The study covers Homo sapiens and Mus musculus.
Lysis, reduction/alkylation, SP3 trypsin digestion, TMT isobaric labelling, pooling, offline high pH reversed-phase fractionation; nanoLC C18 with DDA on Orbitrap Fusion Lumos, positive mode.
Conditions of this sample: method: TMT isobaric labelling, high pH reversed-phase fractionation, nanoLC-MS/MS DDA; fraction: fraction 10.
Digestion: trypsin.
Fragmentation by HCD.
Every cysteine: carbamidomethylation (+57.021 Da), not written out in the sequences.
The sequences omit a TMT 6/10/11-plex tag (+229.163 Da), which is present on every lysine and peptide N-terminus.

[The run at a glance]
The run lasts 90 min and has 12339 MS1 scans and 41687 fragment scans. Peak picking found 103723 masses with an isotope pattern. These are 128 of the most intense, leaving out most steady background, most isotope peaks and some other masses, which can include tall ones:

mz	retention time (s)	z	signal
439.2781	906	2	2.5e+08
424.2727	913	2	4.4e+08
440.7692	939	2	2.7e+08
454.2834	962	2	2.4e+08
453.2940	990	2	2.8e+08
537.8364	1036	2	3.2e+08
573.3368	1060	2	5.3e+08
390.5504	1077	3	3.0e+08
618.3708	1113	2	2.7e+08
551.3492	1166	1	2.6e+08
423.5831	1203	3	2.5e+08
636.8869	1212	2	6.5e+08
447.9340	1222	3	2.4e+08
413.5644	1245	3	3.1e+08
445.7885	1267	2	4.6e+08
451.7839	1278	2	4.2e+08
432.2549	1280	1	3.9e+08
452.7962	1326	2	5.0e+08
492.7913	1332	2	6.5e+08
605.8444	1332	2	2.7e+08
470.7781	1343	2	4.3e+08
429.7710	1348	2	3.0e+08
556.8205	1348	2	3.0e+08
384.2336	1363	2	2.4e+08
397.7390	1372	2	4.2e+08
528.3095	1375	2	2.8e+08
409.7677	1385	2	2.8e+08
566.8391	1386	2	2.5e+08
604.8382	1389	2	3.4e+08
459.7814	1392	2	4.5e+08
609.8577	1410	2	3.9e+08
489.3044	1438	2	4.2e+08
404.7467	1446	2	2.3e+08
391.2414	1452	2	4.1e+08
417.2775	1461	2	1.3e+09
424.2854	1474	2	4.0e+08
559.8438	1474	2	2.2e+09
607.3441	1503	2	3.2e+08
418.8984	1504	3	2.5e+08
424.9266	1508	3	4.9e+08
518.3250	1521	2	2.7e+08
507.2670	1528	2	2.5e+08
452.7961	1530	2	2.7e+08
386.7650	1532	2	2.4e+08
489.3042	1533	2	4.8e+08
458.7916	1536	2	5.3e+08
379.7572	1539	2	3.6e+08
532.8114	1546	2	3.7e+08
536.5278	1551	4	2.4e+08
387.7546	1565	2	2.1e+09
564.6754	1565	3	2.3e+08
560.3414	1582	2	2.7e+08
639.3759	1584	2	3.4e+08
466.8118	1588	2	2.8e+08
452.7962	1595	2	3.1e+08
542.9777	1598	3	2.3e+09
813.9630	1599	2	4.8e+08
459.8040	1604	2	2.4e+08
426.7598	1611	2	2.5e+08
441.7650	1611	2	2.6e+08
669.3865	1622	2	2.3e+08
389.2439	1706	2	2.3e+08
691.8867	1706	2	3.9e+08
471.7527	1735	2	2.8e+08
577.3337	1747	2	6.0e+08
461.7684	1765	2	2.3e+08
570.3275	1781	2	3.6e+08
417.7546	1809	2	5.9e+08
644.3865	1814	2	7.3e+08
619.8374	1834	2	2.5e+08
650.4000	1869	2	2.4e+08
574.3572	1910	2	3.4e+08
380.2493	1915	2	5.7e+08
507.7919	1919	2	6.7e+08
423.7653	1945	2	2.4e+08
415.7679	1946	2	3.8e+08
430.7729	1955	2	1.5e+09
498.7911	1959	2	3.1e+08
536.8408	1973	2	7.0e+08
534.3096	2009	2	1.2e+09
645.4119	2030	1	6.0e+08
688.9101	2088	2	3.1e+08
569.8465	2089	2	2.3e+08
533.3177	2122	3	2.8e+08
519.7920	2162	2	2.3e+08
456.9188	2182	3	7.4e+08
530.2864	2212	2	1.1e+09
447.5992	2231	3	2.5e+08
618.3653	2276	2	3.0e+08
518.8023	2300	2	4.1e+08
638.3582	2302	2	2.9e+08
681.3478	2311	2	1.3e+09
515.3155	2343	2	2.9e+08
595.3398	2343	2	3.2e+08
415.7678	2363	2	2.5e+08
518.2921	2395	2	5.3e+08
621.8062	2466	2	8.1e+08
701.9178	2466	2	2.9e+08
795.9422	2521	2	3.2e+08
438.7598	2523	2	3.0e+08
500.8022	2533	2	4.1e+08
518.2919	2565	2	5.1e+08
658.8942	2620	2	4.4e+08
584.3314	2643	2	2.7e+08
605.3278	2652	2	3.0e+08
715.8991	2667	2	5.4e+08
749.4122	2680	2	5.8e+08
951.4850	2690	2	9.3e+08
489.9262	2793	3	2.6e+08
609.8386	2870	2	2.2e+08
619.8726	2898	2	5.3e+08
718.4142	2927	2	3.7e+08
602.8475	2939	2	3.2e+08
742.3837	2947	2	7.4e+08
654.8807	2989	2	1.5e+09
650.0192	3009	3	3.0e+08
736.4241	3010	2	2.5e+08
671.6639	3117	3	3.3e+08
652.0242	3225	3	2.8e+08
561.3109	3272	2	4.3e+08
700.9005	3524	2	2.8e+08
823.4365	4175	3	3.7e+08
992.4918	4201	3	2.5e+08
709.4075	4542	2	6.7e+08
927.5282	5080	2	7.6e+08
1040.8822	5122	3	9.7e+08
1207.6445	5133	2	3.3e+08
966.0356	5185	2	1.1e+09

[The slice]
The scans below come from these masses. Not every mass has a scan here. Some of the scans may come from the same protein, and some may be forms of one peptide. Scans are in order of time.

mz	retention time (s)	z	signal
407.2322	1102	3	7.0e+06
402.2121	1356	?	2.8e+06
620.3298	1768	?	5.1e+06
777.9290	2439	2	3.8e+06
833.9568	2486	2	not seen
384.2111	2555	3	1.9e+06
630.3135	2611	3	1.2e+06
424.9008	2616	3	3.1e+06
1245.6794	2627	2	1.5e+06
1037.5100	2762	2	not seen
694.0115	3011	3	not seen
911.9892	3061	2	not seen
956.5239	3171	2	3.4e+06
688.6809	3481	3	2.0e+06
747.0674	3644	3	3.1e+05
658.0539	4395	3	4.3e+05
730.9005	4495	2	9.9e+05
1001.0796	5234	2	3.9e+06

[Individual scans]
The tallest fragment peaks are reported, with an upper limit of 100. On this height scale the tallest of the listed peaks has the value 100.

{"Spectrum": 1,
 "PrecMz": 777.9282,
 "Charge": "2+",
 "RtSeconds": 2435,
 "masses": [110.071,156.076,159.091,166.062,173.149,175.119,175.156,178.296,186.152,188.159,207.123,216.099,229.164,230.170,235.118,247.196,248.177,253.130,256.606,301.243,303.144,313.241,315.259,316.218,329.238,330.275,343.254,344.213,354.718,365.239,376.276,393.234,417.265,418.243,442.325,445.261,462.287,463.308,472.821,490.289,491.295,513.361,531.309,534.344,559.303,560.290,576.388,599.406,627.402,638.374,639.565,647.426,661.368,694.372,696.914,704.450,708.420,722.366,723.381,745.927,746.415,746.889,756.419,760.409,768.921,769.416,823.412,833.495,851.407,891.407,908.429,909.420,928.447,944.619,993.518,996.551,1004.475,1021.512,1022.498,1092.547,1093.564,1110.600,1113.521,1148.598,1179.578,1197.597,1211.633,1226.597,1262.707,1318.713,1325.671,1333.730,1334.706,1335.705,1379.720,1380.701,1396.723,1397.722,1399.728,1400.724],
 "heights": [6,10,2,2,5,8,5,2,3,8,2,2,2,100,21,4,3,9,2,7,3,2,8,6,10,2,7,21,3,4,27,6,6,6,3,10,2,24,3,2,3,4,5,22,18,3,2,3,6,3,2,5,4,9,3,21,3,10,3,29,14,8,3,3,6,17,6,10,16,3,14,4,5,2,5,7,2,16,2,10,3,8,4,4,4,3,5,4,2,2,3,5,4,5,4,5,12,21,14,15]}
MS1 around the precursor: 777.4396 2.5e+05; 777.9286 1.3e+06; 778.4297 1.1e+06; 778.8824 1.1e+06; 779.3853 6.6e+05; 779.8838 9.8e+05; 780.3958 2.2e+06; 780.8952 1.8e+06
Annotated peaks: 230.170 is whole tag | 376.276 is y1 | 463.308 is y2 | 534.344 is y3 | 704.450 is y5 | 344.213 is b1 | 559.303 is b3 | 769.416 is prec-NH3++ | 851.407 is b5 | 1021.512 is b7 | 908.429 is b6 | 833.495 is y6 | 445.261 is b2 | 722.366 is b4 | 1092.547 is b8 | 694.372 is a4 | 1110.600 is y8 | 996.551 is y7 | 316.218 is a1 | 823.412 is a5 | 768.921 is prec-H2O++ | 417.265 is a2 | 531.309 is a3 | 1211.633 is y9 | 647.426 is y4 | 993.518 is a7 | 1179.578 is b9 | 891.407 is b6-NH3 | 1093.564 is y8-NH3
Hits:
- NTNYEGLASK, confident, 99%
Source protein: Diacylglycerol kinase epsilon (Dgke, Q9R1C6)

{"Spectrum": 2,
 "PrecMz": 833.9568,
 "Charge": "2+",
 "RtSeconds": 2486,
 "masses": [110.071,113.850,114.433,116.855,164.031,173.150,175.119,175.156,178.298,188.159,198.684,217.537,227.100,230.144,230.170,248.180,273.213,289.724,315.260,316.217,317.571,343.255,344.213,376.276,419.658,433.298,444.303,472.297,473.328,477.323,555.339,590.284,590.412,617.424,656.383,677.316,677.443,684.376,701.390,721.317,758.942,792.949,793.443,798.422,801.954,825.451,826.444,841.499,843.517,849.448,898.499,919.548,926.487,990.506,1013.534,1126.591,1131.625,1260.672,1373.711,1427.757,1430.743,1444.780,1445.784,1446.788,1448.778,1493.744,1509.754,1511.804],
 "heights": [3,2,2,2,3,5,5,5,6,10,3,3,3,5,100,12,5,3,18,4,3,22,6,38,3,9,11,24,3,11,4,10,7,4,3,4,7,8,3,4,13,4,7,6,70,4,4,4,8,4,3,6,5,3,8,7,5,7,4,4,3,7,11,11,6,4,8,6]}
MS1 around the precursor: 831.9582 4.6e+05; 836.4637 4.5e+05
Annotated peaks: 230.170 is whole tag | 801.954 is prec-CH4SO++ | 376.276 is y1 | 472.297 is b2 | 343.255 is b1 | 315.260 is a1 | 444.303 is a2 | 477.323 is y2 | 684.376 is b4-CH4SO | 677.443 is y4 | 590.412 is y3 | 1260.672 is y9-CH4SO | 1126.591 is b8-CH4SO | 919.548 is y6 | 798.422 is b5-CH4SO | 1131.625 is y8-CH4SO | 555.339 is b3-CH4SO | 825.451 is prec-NH3++
Hits:
- LEM(+15.99)ENQSLTK, confident, 99%
Source protein: Girdin (Ccdc88a, Q5SNZ0)

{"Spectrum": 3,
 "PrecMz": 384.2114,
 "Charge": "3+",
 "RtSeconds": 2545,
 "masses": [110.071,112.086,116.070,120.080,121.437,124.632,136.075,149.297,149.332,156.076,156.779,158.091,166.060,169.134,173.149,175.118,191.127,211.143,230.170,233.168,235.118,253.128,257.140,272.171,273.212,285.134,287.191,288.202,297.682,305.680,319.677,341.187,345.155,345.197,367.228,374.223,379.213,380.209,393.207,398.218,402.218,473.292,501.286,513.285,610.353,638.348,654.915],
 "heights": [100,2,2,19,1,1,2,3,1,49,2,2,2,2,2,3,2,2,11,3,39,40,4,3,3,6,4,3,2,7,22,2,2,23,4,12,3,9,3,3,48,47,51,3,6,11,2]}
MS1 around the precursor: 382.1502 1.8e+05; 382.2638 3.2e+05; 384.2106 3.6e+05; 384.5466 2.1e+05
Annotated peaks: 110.071 is immonium H | 501.286 is b3 | 156.076 is y1 | 402.218 is b2 | 473.292 is a3 | 253.128 is y2 | 235.118 is y2-H2O | 345.197 is b1 | 319.677 is b4++ | 120.080 is immonium F | 374.223 is a2 | 230.170 is whole tag | 638.348 is b4 | 610.353 is a4 | 285.134 is internal HF | 257.140 is y4++ | 513.285 is y4 | 393.207 is b5++ | 398.218 is internal HFL | 211.143 is internal LP
Hits:
- DGVHFLPH, confident, 99%
Source protein: Girdin (Ccdc88a, Q5SNZ0)

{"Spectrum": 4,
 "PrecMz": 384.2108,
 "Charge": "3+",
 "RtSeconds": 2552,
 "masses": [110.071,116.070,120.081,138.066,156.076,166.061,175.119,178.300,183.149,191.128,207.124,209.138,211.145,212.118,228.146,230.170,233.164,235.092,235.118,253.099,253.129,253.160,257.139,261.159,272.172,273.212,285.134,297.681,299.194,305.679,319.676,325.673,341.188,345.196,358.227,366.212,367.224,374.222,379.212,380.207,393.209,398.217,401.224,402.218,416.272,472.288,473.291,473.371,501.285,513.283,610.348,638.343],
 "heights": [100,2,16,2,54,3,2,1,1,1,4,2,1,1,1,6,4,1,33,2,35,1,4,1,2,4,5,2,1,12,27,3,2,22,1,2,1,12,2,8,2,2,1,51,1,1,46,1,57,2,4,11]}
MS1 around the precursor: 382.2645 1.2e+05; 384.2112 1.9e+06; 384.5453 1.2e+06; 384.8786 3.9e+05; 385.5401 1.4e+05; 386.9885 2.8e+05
Same precursor as scan 3 and at about the same time. Shared peaks include scan 3's b2, b3, b4, b4++, b5++, y1, y2 and y4.
Annotated peaks: 110.071 is immonium H | 501.285 is b3 | 156.076 is y1 | 402.218 is b2 | 473.291 is a3 | 253.129 is y2 | 235.118 is y2-H2O | 319.676 is b4++ | 345.196 is b1 | 120.081 is immonium F | 374.222 is a2 | 638.343 is b4 | 230.170 is whole tag | 285.134 is internal HF | 610.348 is a4 | 233.164 is internal FL-CO | 257.139 is internal HF-CO | 325.673 is y5++ | 393.209 is b5++ | 366.212 is y3 | 398.217 is internal HFL | 513.283 is y4 | 138.066 is y1-H2O | 183.149 is internal LP-CO | 261.159 is internal FL | 211.145 is internal LP
Hits:
- DGVHFLPH, confident, 99%
Source protein: Girdin (Ccdc88a, Q5SNZ0)

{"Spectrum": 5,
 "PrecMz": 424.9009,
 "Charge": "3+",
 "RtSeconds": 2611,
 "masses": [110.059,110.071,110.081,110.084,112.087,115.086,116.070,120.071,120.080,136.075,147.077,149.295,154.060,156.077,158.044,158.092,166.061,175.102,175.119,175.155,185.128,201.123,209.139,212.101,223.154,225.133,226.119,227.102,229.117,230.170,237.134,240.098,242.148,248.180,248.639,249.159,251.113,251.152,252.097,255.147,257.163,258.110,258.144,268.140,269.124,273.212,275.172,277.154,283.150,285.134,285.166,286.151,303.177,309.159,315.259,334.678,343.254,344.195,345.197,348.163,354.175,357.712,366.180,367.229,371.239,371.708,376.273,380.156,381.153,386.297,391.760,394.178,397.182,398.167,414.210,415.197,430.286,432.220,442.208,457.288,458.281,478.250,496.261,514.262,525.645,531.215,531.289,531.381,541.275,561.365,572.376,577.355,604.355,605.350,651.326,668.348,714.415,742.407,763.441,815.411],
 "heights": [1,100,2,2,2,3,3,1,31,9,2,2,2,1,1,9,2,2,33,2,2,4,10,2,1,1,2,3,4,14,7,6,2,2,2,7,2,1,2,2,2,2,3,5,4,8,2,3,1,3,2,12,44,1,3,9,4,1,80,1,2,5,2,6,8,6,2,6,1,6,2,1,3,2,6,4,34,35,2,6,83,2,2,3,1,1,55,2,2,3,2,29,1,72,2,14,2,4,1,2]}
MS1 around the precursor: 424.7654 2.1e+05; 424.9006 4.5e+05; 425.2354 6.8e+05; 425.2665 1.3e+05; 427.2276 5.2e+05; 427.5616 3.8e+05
Annotated peaks: 110.071 is immonium H | 458.281 is b2 | 345.197 is b1 | 605.350 is b3 | 531.289 is y4 | 303.177 is y2 | 432.220 is y3 | 430.286 is a2 | 175.119 is y1 | 120.080 is immonium F | 577.355 is a3 | 668.348 is y5 | 230.170 is whole tag | 286.151 is y2-NH3 | 209.139 is internal HV-CO | 334.678 is y5++ | 158.092 is y1-NH3 | 237.134 is internal HV | 371.708 is b4++ | 240.098 is internal EQ-H2O | 414.210 is y3-H2O | 415.197 is y3-NH3 | 742.407 is b4 | 229.117 is internal VE | 201.123 is internal VE-CO | 285.134 is internal FH | 514.262 is y4-NH3 | 815.411 is y6 | 285.166 is y2-H2O | 112.087 is immonium R-NH3 | 258.110 is internal EQ | 541.275 is b7-NH3++ | 651.326 is y5-NH3 | 714.415 is a4 | 366.180 is internal HVE
Hits:
- DLFHVEQR, confident, 99%
Source protein: Girdin (Ccdc88a, Q5SNZ0)

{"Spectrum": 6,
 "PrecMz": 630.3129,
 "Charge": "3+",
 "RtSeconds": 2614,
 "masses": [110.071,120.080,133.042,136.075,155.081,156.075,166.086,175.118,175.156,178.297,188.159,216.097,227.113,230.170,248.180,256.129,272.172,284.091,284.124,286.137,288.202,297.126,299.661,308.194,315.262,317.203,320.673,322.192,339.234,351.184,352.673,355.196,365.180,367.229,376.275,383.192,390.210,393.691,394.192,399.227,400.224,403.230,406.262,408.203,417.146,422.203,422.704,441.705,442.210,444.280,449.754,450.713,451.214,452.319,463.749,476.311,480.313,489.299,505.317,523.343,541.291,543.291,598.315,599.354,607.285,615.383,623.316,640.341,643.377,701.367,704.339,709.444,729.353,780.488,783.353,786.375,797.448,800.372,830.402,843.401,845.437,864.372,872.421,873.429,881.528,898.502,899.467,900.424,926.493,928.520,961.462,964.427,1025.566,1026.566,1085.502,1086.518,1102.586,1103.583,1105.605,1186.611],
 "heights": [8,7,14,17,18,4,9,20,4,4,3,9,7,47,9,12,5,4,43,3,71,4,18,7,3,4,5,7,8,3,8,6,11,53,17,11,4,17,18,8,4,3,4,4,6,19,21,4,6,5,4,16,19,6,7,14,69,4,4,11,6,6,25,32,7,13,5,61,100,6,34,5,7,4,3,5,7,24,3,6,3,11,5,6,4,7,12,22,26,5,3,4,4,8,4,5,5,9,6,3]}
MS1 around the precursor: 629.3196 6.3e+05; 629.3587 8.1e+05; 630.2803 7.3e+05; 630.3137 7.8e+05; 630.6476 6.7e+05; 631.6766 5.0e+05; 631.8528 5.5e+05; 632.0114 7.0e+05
Annotated peaks: 643.377 is b3 | 288.202 is y2 | 480.313 is b2 | 640.341 is y6-CH4SO | 367.229 is b1 | 230.170 is whole tag | 284.124 is internal PGE | 704.339 is y6 | 926.493 is b6 | 800.372 is y7-CH4SO | 175.118 is y1 | 136.075 is immonium Y | 133.042 is immonium C(cam) | 615.383 is a3 | 864.372 is y7 | 383.192 is internal PGEV | 339.234 is a1 | 110.071 is immonium H | 352.673 is y6++ | 399.227 is b5++ | 463.749 is b6++ | 322.192 is b3++ | 797.448 is b5 | 898.502 is a6 | 607.285 is y5 | 543.291 is y5-CH4SO | 452.319 is a2 | 417.146 is internal PGM(+15.99)D | 320.673 is y6-CH4SO++ | 1025.566 is b7 | 1085.502 is y10-CH4SO | 403.230 is y3 | 286.137 is internal GEV
Hits:
- HLYPGEVCPGM(+15.99)DIR, fairly confident, 95%
Source protein: Insulin receptor (Insr, P15208)

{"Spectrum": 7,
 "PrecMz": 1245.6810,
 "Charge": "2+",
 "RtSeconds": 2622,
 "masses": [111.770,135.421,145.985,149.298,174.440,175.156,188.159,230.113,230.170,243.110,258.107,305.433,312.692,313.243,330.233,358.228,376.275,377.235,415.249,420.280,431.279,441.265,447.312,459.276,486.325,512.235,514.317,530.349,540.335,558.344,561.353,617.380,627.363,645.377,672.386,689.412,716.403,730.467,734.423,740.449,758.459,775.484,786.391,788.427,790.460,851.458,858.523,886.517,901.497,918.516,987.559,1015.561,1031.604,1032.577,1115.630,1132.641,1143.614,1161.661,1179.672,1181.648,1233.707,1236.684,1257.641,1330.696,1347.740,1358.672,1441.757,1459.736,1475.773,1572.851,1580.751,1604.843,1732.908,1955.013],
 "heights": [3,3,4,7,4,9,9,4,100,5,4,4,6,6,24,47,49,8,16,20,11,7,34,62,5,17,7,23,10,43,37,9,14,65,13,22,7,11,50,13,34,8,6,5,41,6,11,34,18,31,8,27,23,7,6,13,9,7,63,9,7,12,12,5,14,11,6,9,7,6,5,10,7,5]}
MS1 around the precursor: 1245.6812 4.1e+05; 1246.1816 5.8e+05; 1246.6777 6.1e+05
Annotated peaks: 230.170 is whole tag | 645.377 is b4 | 459.276 is b2 | 376.275 is y1 | 358.228 is b1 | 558.344 is b3 | 790.460 is y5 | 561.353 is y3 | 758.459 is b5 | 886.517 is b6 | 447.312 is y2 | 918.516 is y6 | 1015.561 is b7 | 330.233 is a1 | 530.349 is a3 | 1031.604 is y7 | 689.412 is y4 | 901.497 is y6-NH3 | 627.363 is b4-H2O | 1347.740 is y10 | 740.449 is b5-H2O | 1132.641 is y8 | 672.386 is y4-NH3 | 1236.684 is prec-H2O++ | 431.279 is a2 | 730.467 is a5 | 858.523 is a6 | 540.335 is b3-H2O | 1604.843 is y12 | 617.380 is a4 | 1143.614 is b8 | 987.559 is a7 | 1233.707 is y9 | 1732.908 is y13 | 441.265 is b2-H2O | 1572.851 is b12 | 1115.630 is y8-NH3 | 1441.757 is b11-H2O | 243.110 is internal QN | 230.113 is internal QT | 258.107 is internal QE
Hits:
- QTVSLQEQNTTLQTQNAK, confident, 99%
Source protein: Girdin (Ccdc88a, Q5SNZ0)

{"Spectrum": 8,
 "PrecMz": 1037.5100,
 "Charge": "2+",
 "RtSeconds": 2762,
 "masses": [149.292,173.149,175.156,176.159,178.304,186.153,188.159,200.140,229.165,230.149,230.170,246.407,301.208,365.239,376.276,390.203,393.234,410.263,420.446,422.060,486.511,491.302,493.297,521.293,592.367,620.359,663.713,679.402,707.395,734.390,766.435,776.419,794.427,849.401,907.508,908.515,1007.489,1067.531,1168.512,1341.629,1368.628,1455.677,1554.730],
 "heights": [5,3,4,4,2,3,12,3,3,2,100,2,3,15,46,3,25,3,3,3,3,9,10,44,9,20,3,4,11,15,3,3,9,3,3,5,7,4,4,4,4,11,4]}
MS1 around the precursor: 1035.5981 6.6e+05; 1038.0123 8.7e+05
Annotated peaks: 230.170 is whole tag | 376.276 is y1 | 521.293 is b2 | 393.234 is b1 | 620.359 is b3 | 734.390 is y4 | 365.239 is a1 | 707.395 is b4 | 493.297 is a2 | 491.302 is y2 | 794.427 is b5 | 592.367 is a3 | 1007.489 is y7 | 679.402 is a4 | 1067.531 is b7 | 907.508 is b6 | 776.419 is b5-H2O | 766.435 is a5
Hits:
- YQVSSLCGTDNEDK, confident, 99%
Source protein: Zinc finger MYM-type protein 2 (Zmym2, Q9CU65)

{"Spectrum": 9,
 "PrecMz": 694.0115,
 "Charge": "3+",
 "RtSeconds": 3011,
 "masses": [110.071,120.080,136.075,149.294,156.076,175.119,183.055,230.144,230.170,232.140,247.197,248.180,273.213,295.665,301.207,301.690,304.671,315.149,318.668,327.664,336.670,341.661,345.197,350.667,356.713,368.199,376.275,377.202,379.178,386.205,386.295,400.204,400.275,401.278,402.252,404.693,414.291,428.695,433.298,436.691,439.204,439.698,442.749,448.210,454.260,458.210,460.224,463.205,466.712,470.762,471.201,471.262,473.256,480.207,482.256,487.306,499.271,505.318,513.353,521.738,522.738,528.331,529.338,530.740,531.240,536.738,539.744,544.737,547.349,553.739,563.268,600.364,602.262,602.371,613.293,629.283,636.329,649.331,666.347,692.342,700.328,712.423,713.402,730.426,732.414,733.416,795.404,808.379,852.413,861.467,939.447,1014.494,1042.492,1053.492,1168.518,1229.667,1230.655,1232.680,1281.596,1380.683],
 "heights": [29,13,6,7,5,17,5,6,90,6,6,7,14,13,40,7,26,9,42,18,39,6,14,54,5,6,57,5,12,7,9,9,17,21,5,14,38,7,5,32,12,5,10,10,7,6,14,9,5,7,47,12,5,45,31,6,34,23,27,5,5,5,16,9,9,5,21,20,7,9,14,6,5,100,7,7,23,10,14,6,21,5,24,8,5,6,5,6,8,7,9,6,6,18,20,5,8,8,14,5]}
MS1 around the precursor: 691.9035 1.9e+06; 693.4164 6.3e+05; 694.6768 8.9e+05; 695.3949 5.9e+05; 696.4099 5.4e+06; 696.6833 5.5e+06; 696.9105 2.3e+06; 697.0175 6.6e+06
Annotated peaks: 602.371 is y3 | 230.170 is whole tag | 376.275 is y1 | 471.201 is b6-H2O++ | 480.207 is b6++ | 436.691 is b5++ | 482.256 is b2 | 110.071 is immonium H | 713.402 is y4-NH3 | 505.318 is y2 | 544.737 is b7-H2O++ | 345.197 is b1 | 120.080 is immonium F | 379.178 is b4++ | 553.739 is b7++ | 315.149 is b3++ | 730.426 is y4 | 861.467 is y5 | 454.260 is a2 | 301.690 is y3++ | 487.306 is y2-H2O | 808.379 is b5-CH4SO | 356.713 is y4-H2O++ | 712.423 is y4-H2O
Hits:
- DHM(+15.99)QDSFLMQPEK, confident, 99%
Source protein: Zinc finger MYM-type protein 2 (Zmym2, Q9CU65)

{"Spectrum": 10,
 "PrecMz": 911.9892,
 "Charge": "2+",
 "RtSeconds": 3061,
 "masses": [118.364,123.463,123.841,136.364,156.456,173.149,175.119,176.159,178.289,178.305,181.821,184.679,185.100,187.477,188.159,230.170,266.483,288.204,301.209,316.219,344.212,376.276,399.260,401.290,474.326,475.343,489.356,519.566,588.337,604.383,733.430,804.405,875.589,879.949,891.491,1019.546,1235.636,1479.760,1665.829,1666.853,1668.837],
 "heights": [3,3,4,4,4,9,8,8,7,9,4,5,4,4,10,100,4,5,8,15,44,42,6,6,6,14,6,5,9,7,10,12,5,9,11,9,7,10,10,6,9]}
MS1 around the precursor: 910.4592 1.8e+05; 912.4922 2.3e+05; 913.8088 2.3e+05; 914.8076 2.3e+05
Annotated peaks: 230.170 is whole tag | 344.212 is b1 | 376.276 is y1 | 316.219 is a1 | 475.343 is y2 | 804.405 is b5 | 891.491 is y6 | 1479.760 is y11 | 733.430 is y4 | 1019.546 is y7 | 588.337 is b3 | 604.383 is y3 | 1235.636 is y9
Hits:
- NPFSEQGTEEVK, fairly confident, 90%
Source protein: Girdin (Ccdc88a, Q5SNZ0)

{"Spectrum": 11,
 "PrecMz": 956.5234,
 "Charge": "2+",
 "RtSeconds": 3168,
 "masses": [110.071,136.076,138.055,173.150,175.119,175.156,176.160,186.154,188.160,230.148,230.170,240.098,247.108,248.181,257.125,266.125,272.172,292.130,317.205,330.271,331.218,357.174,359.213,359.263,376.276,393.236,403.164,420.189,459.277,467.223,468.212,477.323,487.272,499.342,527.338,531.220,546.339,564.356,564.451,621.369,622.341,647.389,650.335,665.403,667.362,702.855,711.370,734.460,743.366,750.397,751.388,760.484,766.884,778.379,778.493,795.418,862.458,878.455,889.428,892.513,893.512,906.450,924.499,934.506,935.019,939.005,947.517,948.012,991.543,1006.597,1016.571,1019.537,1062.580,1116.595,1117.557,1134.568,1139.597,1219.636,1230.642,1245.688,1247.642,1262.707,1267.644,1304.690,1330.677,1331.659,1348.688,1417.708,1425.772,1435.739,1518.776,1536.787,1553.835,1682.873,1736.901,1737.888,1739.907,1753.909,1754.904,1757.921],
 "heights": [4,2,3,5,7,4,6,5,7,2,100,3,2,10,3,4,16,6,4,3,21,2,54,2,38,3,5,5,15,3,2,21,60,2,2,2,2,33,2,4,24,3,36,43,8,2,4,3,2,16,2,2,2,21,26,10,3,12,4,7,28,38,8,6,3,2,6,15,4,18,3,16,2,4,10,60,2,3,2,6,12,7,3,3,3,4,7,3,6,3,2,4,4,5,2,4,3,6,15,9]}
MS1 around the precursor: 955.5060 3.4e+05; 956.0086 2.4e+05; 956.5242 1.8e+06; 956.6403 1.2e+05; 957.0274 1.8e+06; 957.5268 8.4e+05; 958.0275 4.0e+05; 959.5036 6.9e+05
Annotated peaks: 230.170 is whole tag | 1134.568 is b7 | 487.272 is b2 | 359.213 is b1 | 665.403 is y4 | 906.450 is b5 | 376.276 is y1 | 650.335 is b3 | 564.356 is y3 | 893.512 is y6 | 778.493 is y5 | 622.341 is a3 | 331.218 is a1 | 477.323 is y2 | 1006.597 is y7 | 1019.537 is b6 | 948.012 is prec-NH3++ | 459.277 is a2 | 1247.642 is b8 | 878.455 is a5 | 1262.707 is y9 | 1348.688 is b9 | 1245.688 is y9-NH3 | 1425.772 is y10 | 292.130 is internal QY | 947.517 is prec-H2O++ | 420.189 is internal QYQ | 1553.835 is y11 | 1536.787 is b11 | 889.428 is b5-NH3 | 991.543 is a6 | 1331.659 is b9-NH3 | 257.125 is internal QQ | 647.389 is y4-H2O | 1330.677 is b9-H2O | 1435.739 is b10 | 1417.708 is b10-H2O | 760.484 is y5-H2O | 136.076 is immonium Y | 1518.776 is b11-H2O | 546.339 is y3-H2O
Hits:
- EQYQQLDITSTK, confident, 99%
Source protein: Girdin (Ccdc88a, Q5SNZ0)

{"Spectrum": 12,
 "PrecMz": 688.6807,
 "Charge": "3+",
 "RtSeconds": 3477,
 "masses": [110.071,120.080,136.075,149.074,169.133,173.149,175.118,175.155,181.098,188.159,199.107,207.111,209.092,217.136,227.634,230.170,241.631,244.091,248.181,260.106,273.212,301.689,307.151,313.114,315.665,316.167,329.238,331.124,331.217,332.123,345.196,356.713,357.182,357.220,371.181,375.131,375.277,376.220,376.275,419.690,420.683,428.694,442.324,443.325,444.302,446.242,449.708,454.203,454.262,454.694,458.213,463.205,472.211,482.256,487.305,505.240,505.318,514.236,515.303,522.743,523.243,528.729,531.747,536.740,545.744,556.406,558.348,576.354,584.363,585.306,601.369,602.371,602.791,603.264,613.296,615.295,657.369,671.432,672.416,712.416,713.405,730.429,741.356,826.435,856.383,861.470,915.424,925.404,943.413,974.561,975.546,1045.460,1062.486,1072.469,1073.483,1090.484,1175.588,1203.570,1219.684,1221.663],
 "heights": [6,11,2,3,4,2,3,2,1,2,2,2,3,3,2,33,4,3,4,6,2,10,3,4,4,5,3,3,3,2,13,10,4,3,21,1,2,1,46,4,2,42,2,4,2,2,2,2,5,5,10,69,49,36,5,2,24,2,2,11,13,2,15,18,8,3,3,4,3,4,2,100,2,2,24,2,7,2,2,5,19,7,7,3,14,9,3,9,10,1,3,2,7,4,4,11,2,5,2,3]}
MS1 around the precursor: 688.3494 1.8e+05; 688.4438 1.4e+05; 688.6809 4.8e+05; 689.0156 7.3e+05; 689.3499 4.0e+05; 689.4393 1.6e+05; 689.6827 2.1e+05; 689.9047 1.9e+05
Relative to scan 9, the neutral mass is about 15.99 Da lighter. The peaks in common include scan 9's b1, b2, y1, y2, y3, y3++, y4 and y5. Moved by the same mass, divided by the ion's charge: that scan's b3++ to 307.151, b4++ to 371.181, b5++ to 428.694, b6++ to 472.211, b7++ to 545.744.
Annotated peaks: 602.371 is y3 | 463.205 is b6-H2O++ | 472.211 is b6++ | 376.275 is y1 | 428.694 is b5++ | 482.256 is b2 | 230.170 is whole tag | 613.296 is b3 | 505.318 is y2 | 371.181 is b4++ | 713.405 is y4-NH3 | 536.740 is b7-H2O++ | 856.383 is b5 | 345.196 is b1 | 120.080 is immonium F | 1090.484 is b7 | 301.689 is y3++ | 356.713 is y4-H2O++ | 943.413 is b6 | 925.404 is b6-H2O | 861.470 is y5 | 545.744 is b7++ | 1062.486 is a7 | 741.356 is b4 | 730.429 is y4 | 110.071 is immonium H | 260.106 is internal MQ | 487.305 is y2-H2O | 1203.570 is b8 | 454.262 is a2 | 712.416 is y4-H2O | 585.306 is a3 | 1072.469 is b7-H2O | 419.690 is b5-H2O++ | 241.631 is b2++ | 313.114 is internal QDS-H2O | 307.151 is b3++ | 244.091 is internal QD | 584.363 is y3-H2O | 331.124 is internal QDS | 915.424 is a6 | 974.561 is y6 | 375.131 is internal MQD
Hits:
- DHMQDSFLMQPEK, confident, 99%
Source protein: Zinc finger MYM-type protein 2 (Zmym2, Q9CU65)

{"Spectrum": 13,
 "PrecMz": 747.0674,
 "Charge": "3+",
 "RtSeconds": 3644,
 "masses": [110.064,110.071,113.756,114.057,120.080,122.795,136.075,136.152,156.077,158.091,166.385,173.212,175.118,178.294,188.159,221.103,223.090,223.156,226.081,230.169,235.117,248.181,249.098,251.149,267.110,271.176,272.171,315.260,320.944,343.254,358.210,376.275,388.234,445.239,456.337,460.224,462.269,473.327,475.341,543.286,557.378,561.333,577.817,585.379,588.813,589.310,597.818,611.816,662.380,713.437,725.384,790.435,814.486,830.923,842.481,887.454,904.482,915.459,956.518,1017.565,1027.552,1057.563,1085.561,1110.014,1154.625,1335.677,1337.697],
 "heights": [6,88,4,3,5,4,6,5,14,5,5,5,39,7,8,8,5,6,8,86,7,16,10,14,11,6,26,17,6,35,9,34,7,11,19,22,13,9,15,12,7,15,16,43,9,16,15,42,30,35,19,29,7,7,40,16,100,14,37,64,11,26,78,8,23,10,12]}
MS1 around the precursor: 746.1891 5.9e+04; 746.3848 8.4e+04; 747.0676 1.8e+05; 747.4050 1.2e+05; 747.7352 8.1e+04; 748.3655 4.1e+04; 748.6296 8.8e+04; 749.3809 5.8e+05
Annotated peaks: 904.482 is y8 | 110.071 is immonium H | 230.169 is whole tag | 1085.561 is b7 | 1017.565 is y9 | 585.379 is b3 | 611.816 is b8++ | 842.481 is b5 | 175.118 is y1 | 956.518 is b6 | 343.254 is b1 | 713.437 is b4 | 662.380 is y6 | 790.435 is y7 | 1057.563 is a7 | 1154.625 is y10 | 456.337 is b2 | 725.384 is b10++ | 315.260 is a1 | 577.817 is y10++ | 887.454 is y8-NH3 | 561.333 is y5 | 251.149 is internal HL | 462.269 is y4 | 267.110 is internal EH | 445.239 is y4-NH3 | 249.098 is internal EH-H2O | 358.210 is y3-NH3 | 557.378 is a3 | 814.486 is a5 | 830.923 is b12-H2O++ | 223.156 is internal HL-CO | 271.176 is y2-NH3 | 158.091 is y1-NH3
Hits:
- ILEQENEHLNQTVSSLR, confident, 99%
Source protein: Girdin (Ccdc88a, Q5SNZ0)

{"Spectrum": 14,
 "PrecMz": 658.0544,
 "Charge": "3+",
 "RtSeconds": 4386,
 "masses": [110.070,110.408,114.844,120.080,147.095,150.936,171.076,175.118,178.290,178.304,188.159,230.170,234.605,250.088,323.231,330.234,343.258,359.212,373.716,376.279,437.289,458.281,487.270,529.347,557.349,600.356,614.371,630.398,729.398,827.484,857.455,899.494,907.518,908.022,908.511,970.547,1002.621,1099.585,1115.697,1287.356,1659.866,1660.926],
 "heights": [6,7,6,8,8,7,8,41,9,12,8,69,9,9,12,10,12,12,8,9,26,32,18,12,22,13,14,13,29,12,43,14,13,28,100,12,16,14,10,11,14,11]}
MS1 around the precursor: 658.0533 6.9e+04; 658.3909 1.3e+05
Annotated peaks: 230.170 is whole tag | 857.455 is b5 | 175.118 is y1 | 729.398 is b4 | 437.289 is y5++ | 487.270 is b2 | 1002.621 is y6 | 1099.585 is b7 | 600.356 is b3 | 970.547 is b6 | 323.231 is y3++ | 1115.697 is y7 | 330.234 is a1
Hits:
- QELEQIEVELKR, fairly confident, 95%
Source protein: Girdin (Ccdc88a, Q5SNZ0)

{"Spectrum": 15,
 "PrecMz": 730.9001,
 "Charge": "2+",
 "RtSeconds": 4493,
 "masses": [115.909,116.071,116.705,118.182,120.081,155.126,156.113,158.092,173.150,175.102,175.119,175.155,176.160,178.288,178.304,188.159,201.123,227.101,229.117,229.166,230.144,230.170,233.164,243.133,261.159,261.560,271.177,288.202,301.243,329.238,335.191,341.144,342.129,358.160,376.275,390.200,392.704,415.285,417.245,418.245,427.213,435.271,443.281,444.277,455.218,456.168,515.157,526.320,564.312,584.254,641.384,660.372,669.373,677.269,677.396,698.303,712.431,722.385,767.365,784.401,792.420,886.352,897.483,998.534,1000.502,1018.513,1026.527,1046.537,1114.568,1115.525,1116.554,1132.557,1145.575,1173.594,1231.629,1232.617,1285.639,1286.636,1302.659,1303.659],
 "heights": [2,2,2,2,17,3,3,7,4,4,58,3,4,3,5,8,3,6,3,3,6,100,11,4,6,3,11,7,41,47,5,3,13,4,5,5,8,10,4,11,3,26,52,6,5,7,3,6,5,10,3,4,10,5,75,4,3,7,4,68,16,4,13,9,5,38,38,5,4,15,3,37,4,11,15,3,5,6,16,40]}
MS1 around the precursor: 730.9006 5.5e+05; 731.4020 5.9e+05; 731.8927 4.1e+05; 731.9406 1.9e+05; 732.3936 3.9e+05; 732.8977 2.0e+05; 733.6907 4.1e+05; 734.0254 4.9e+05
Annotated peaks: 230.170 is whole tag | 677.396 is y5 | 784.401 is b5 | 175.119 is y1 | 443.281 is b2 | 329.238 is b1 | 301.243 is a1 | 1026.527 is b7 | 1018.513 is y8 | 1132.557 is y9 | 435.271 is y3 | 120.081 is immonium F | 792.420 is y6 | 1115.525 is y9-NH3 | 342.129 is internal PED | 897.483 is b6 | 1173.594 is b8 | 271.177 is y2-NH3 | 418.245 is y3-NH3 | 233.164 is internal FI-CO | 669.373 is b4 | 415.285 is a2 | 584.254 is internal PEDLE | 998.534 is a7 | 456.168 is internal NPED | 288.202 is y2 | 158.092 is y1-NH3 | 722.385 is prec-NH3++ | 227.101 is internal PE | 261.159 is internal FI | 564.312 is y4 | 1000.502 is y8-H2O | 390.200 is internal LEF | 660.372 is y5-NH3 | 243.133 is internal LE | 358.160 is internal EDL | 641.384 is a4 | 229.117 is internal DL | 341.144 is internal NPE | 201.123 is internal DL-CO
Hits:
- VNPEDLEFIR, confident, 99%
Source protein: TBC1 domain family member 25 (Tbc1d25, A1A5B6)

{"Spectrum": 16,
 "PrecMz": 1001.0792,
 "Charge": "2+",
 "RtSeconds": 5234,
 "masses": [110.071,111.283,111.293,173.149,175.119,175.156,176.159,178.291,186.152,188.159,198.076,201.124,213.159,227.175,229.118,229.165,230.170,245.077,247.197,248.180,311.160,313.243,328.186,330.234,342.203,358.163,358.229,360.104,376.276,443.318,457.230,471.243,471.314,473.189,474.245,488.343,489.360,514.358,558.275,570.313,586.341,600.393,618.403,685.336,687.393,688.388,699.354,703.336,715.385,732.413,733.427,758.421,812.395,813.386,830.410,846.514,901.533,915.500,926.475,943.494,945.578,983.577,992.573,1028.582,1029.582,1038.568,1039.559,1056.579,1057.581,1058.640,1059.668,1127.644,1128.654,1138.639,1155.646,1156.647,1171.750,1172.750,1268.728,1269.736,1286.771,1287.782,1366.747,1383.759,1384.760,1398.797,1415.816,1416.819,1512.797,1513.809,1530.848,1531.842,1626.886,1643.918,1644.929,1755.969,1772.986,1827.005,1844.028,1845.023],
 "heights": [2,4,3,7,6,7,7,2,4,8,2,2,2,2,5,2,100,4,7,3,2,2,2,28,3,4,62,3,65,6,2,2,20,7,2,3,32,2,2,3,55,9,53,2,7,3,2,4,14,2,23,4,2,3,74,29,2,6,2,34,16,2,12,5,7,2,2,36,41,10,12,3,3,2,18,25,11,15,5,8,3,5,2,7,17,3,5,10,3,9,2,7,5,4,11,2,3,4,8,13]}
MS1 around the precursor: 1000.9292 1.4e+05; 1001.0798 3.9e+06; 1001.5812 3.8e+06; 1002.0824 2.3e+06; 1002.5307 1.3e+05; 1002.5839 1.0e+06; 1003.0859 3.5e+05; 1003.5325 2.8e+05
Annotated peaks: 230.170 is whole tag | 830.410 is b5 | 376.276 is y1 | 358.229 is b1 | 586.341 is b3 | 618.403 is y3 | 1057.581 is b7 iso1 | 1056.579 is b7 | 943.494 is b6 | 489.360 is y2 | 846.514 is y5 | 330.234 is a1 | 733.427 is y4 | 471.314 is b2 | 1155.646 is b8 | 945.578 is y6 | 1172.750 is y8 iso1 | 715.385 is b4 | 992.573 is prec-NH3++ | 1171.750 is y8 | 1513.809 is y11-NH3 | 600.393 is y3-H2O | 1383.759 is b10 | 473.189 is internal LDED | 1029.582 is a7 iso1 | 443.318 is a2 | 915.500 is a6 | 1287.782 is y9 iso1 | 1028.582 is a7 | 1415.816 is y10 | 1268.728 is b9 | 229.118 is internal LD | 358.163 is internal LDE | 245.077 is internal DE | 1643.918 is y12 | 813.386 is b5-NH3 | 1286.771 is y9 | 360.104 is internal DED | 1398.797 is y10-NH3 | 1512.797 is b11 | 342.203 is internal DLL | 328.186 is internal VLD | 1530.848 is y11 | 1039.559 is b7-NH3 | 471.243 is internal EDLL | 457.230 is internal VLDE | 926.475 is b6-NH3 | 227.175 is internal LL | 1038.568 is b7-H2O | 213.159 is internal LV | 201.124 is internal LD-CO | 812.395 is b5-H2O
Hits:
- QLDEDLLVLDELK, confident, 99%
Source protein: Zinc finger MYM-type protein 2 (Zmym2, Q9CU65)

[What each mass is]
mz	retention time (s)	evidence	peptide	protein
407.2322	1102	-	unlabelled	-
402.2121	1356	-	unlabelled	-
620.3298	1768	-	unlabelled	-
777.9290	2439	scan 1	NTNYEGLASK	Dgke
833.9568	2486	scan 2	LEM(+15.99)ENQSLTK	Ccdc88a
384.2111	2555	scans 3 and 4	DGVHFLPH	Ccdc88a
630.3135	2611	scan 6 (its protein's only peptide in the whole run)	HLYPGEVCPGM(+15.99)DIR	Insr (rests on one peptide)
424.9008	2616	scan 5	DLFHVEQR	Ccdc88a
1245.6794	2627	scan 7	QTVSLQEQNTTLQTQNAK	Ccdc88a
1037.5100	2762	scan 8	YQVSSLCGTDNEDK	Zmym2
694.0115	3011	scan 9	DHM(+15.99)QDSFLMQPEK	Zmym2
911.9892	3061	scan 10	NPFSEQGTEEVK	Ccdc88a
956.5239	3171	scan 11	EQYQQLDITSTK	Ccdc88a
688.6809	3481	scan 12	DHMQDSFLMQPEK	Zmym2
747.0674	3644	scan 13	ILEQENEHLNQTVSSLR	Ccdc88a
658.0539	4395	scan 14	QELEQIEVELKR	Ccdc88a
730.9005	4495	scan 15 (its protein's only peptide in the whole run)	VNPEDLEFIR	Tbc1d25 (rests on one peptide)
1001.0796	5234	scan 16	QLDEDLLVLDELK	Zmym2

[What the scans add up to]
- Scans 2, 3, 4, 5, 7, 10, 11, 13 and 14: 8 peptides of Girdin (Ccdc88a, Q5SNZ0). These scans cover residues 111-122, 219-226, 279-290, 465-474, 555-571, 1089-1106, 1294-1305 and 1350-1357 of its 1873 residues.
- Scans 8, 9, 12 and 16: 3 peptides of Zinc finger MYM-type protein 2 (Zmym2, Q9CU65). These scans cover residues 516-528, 1086-1098 and 1261-1274 of its 1376 residues.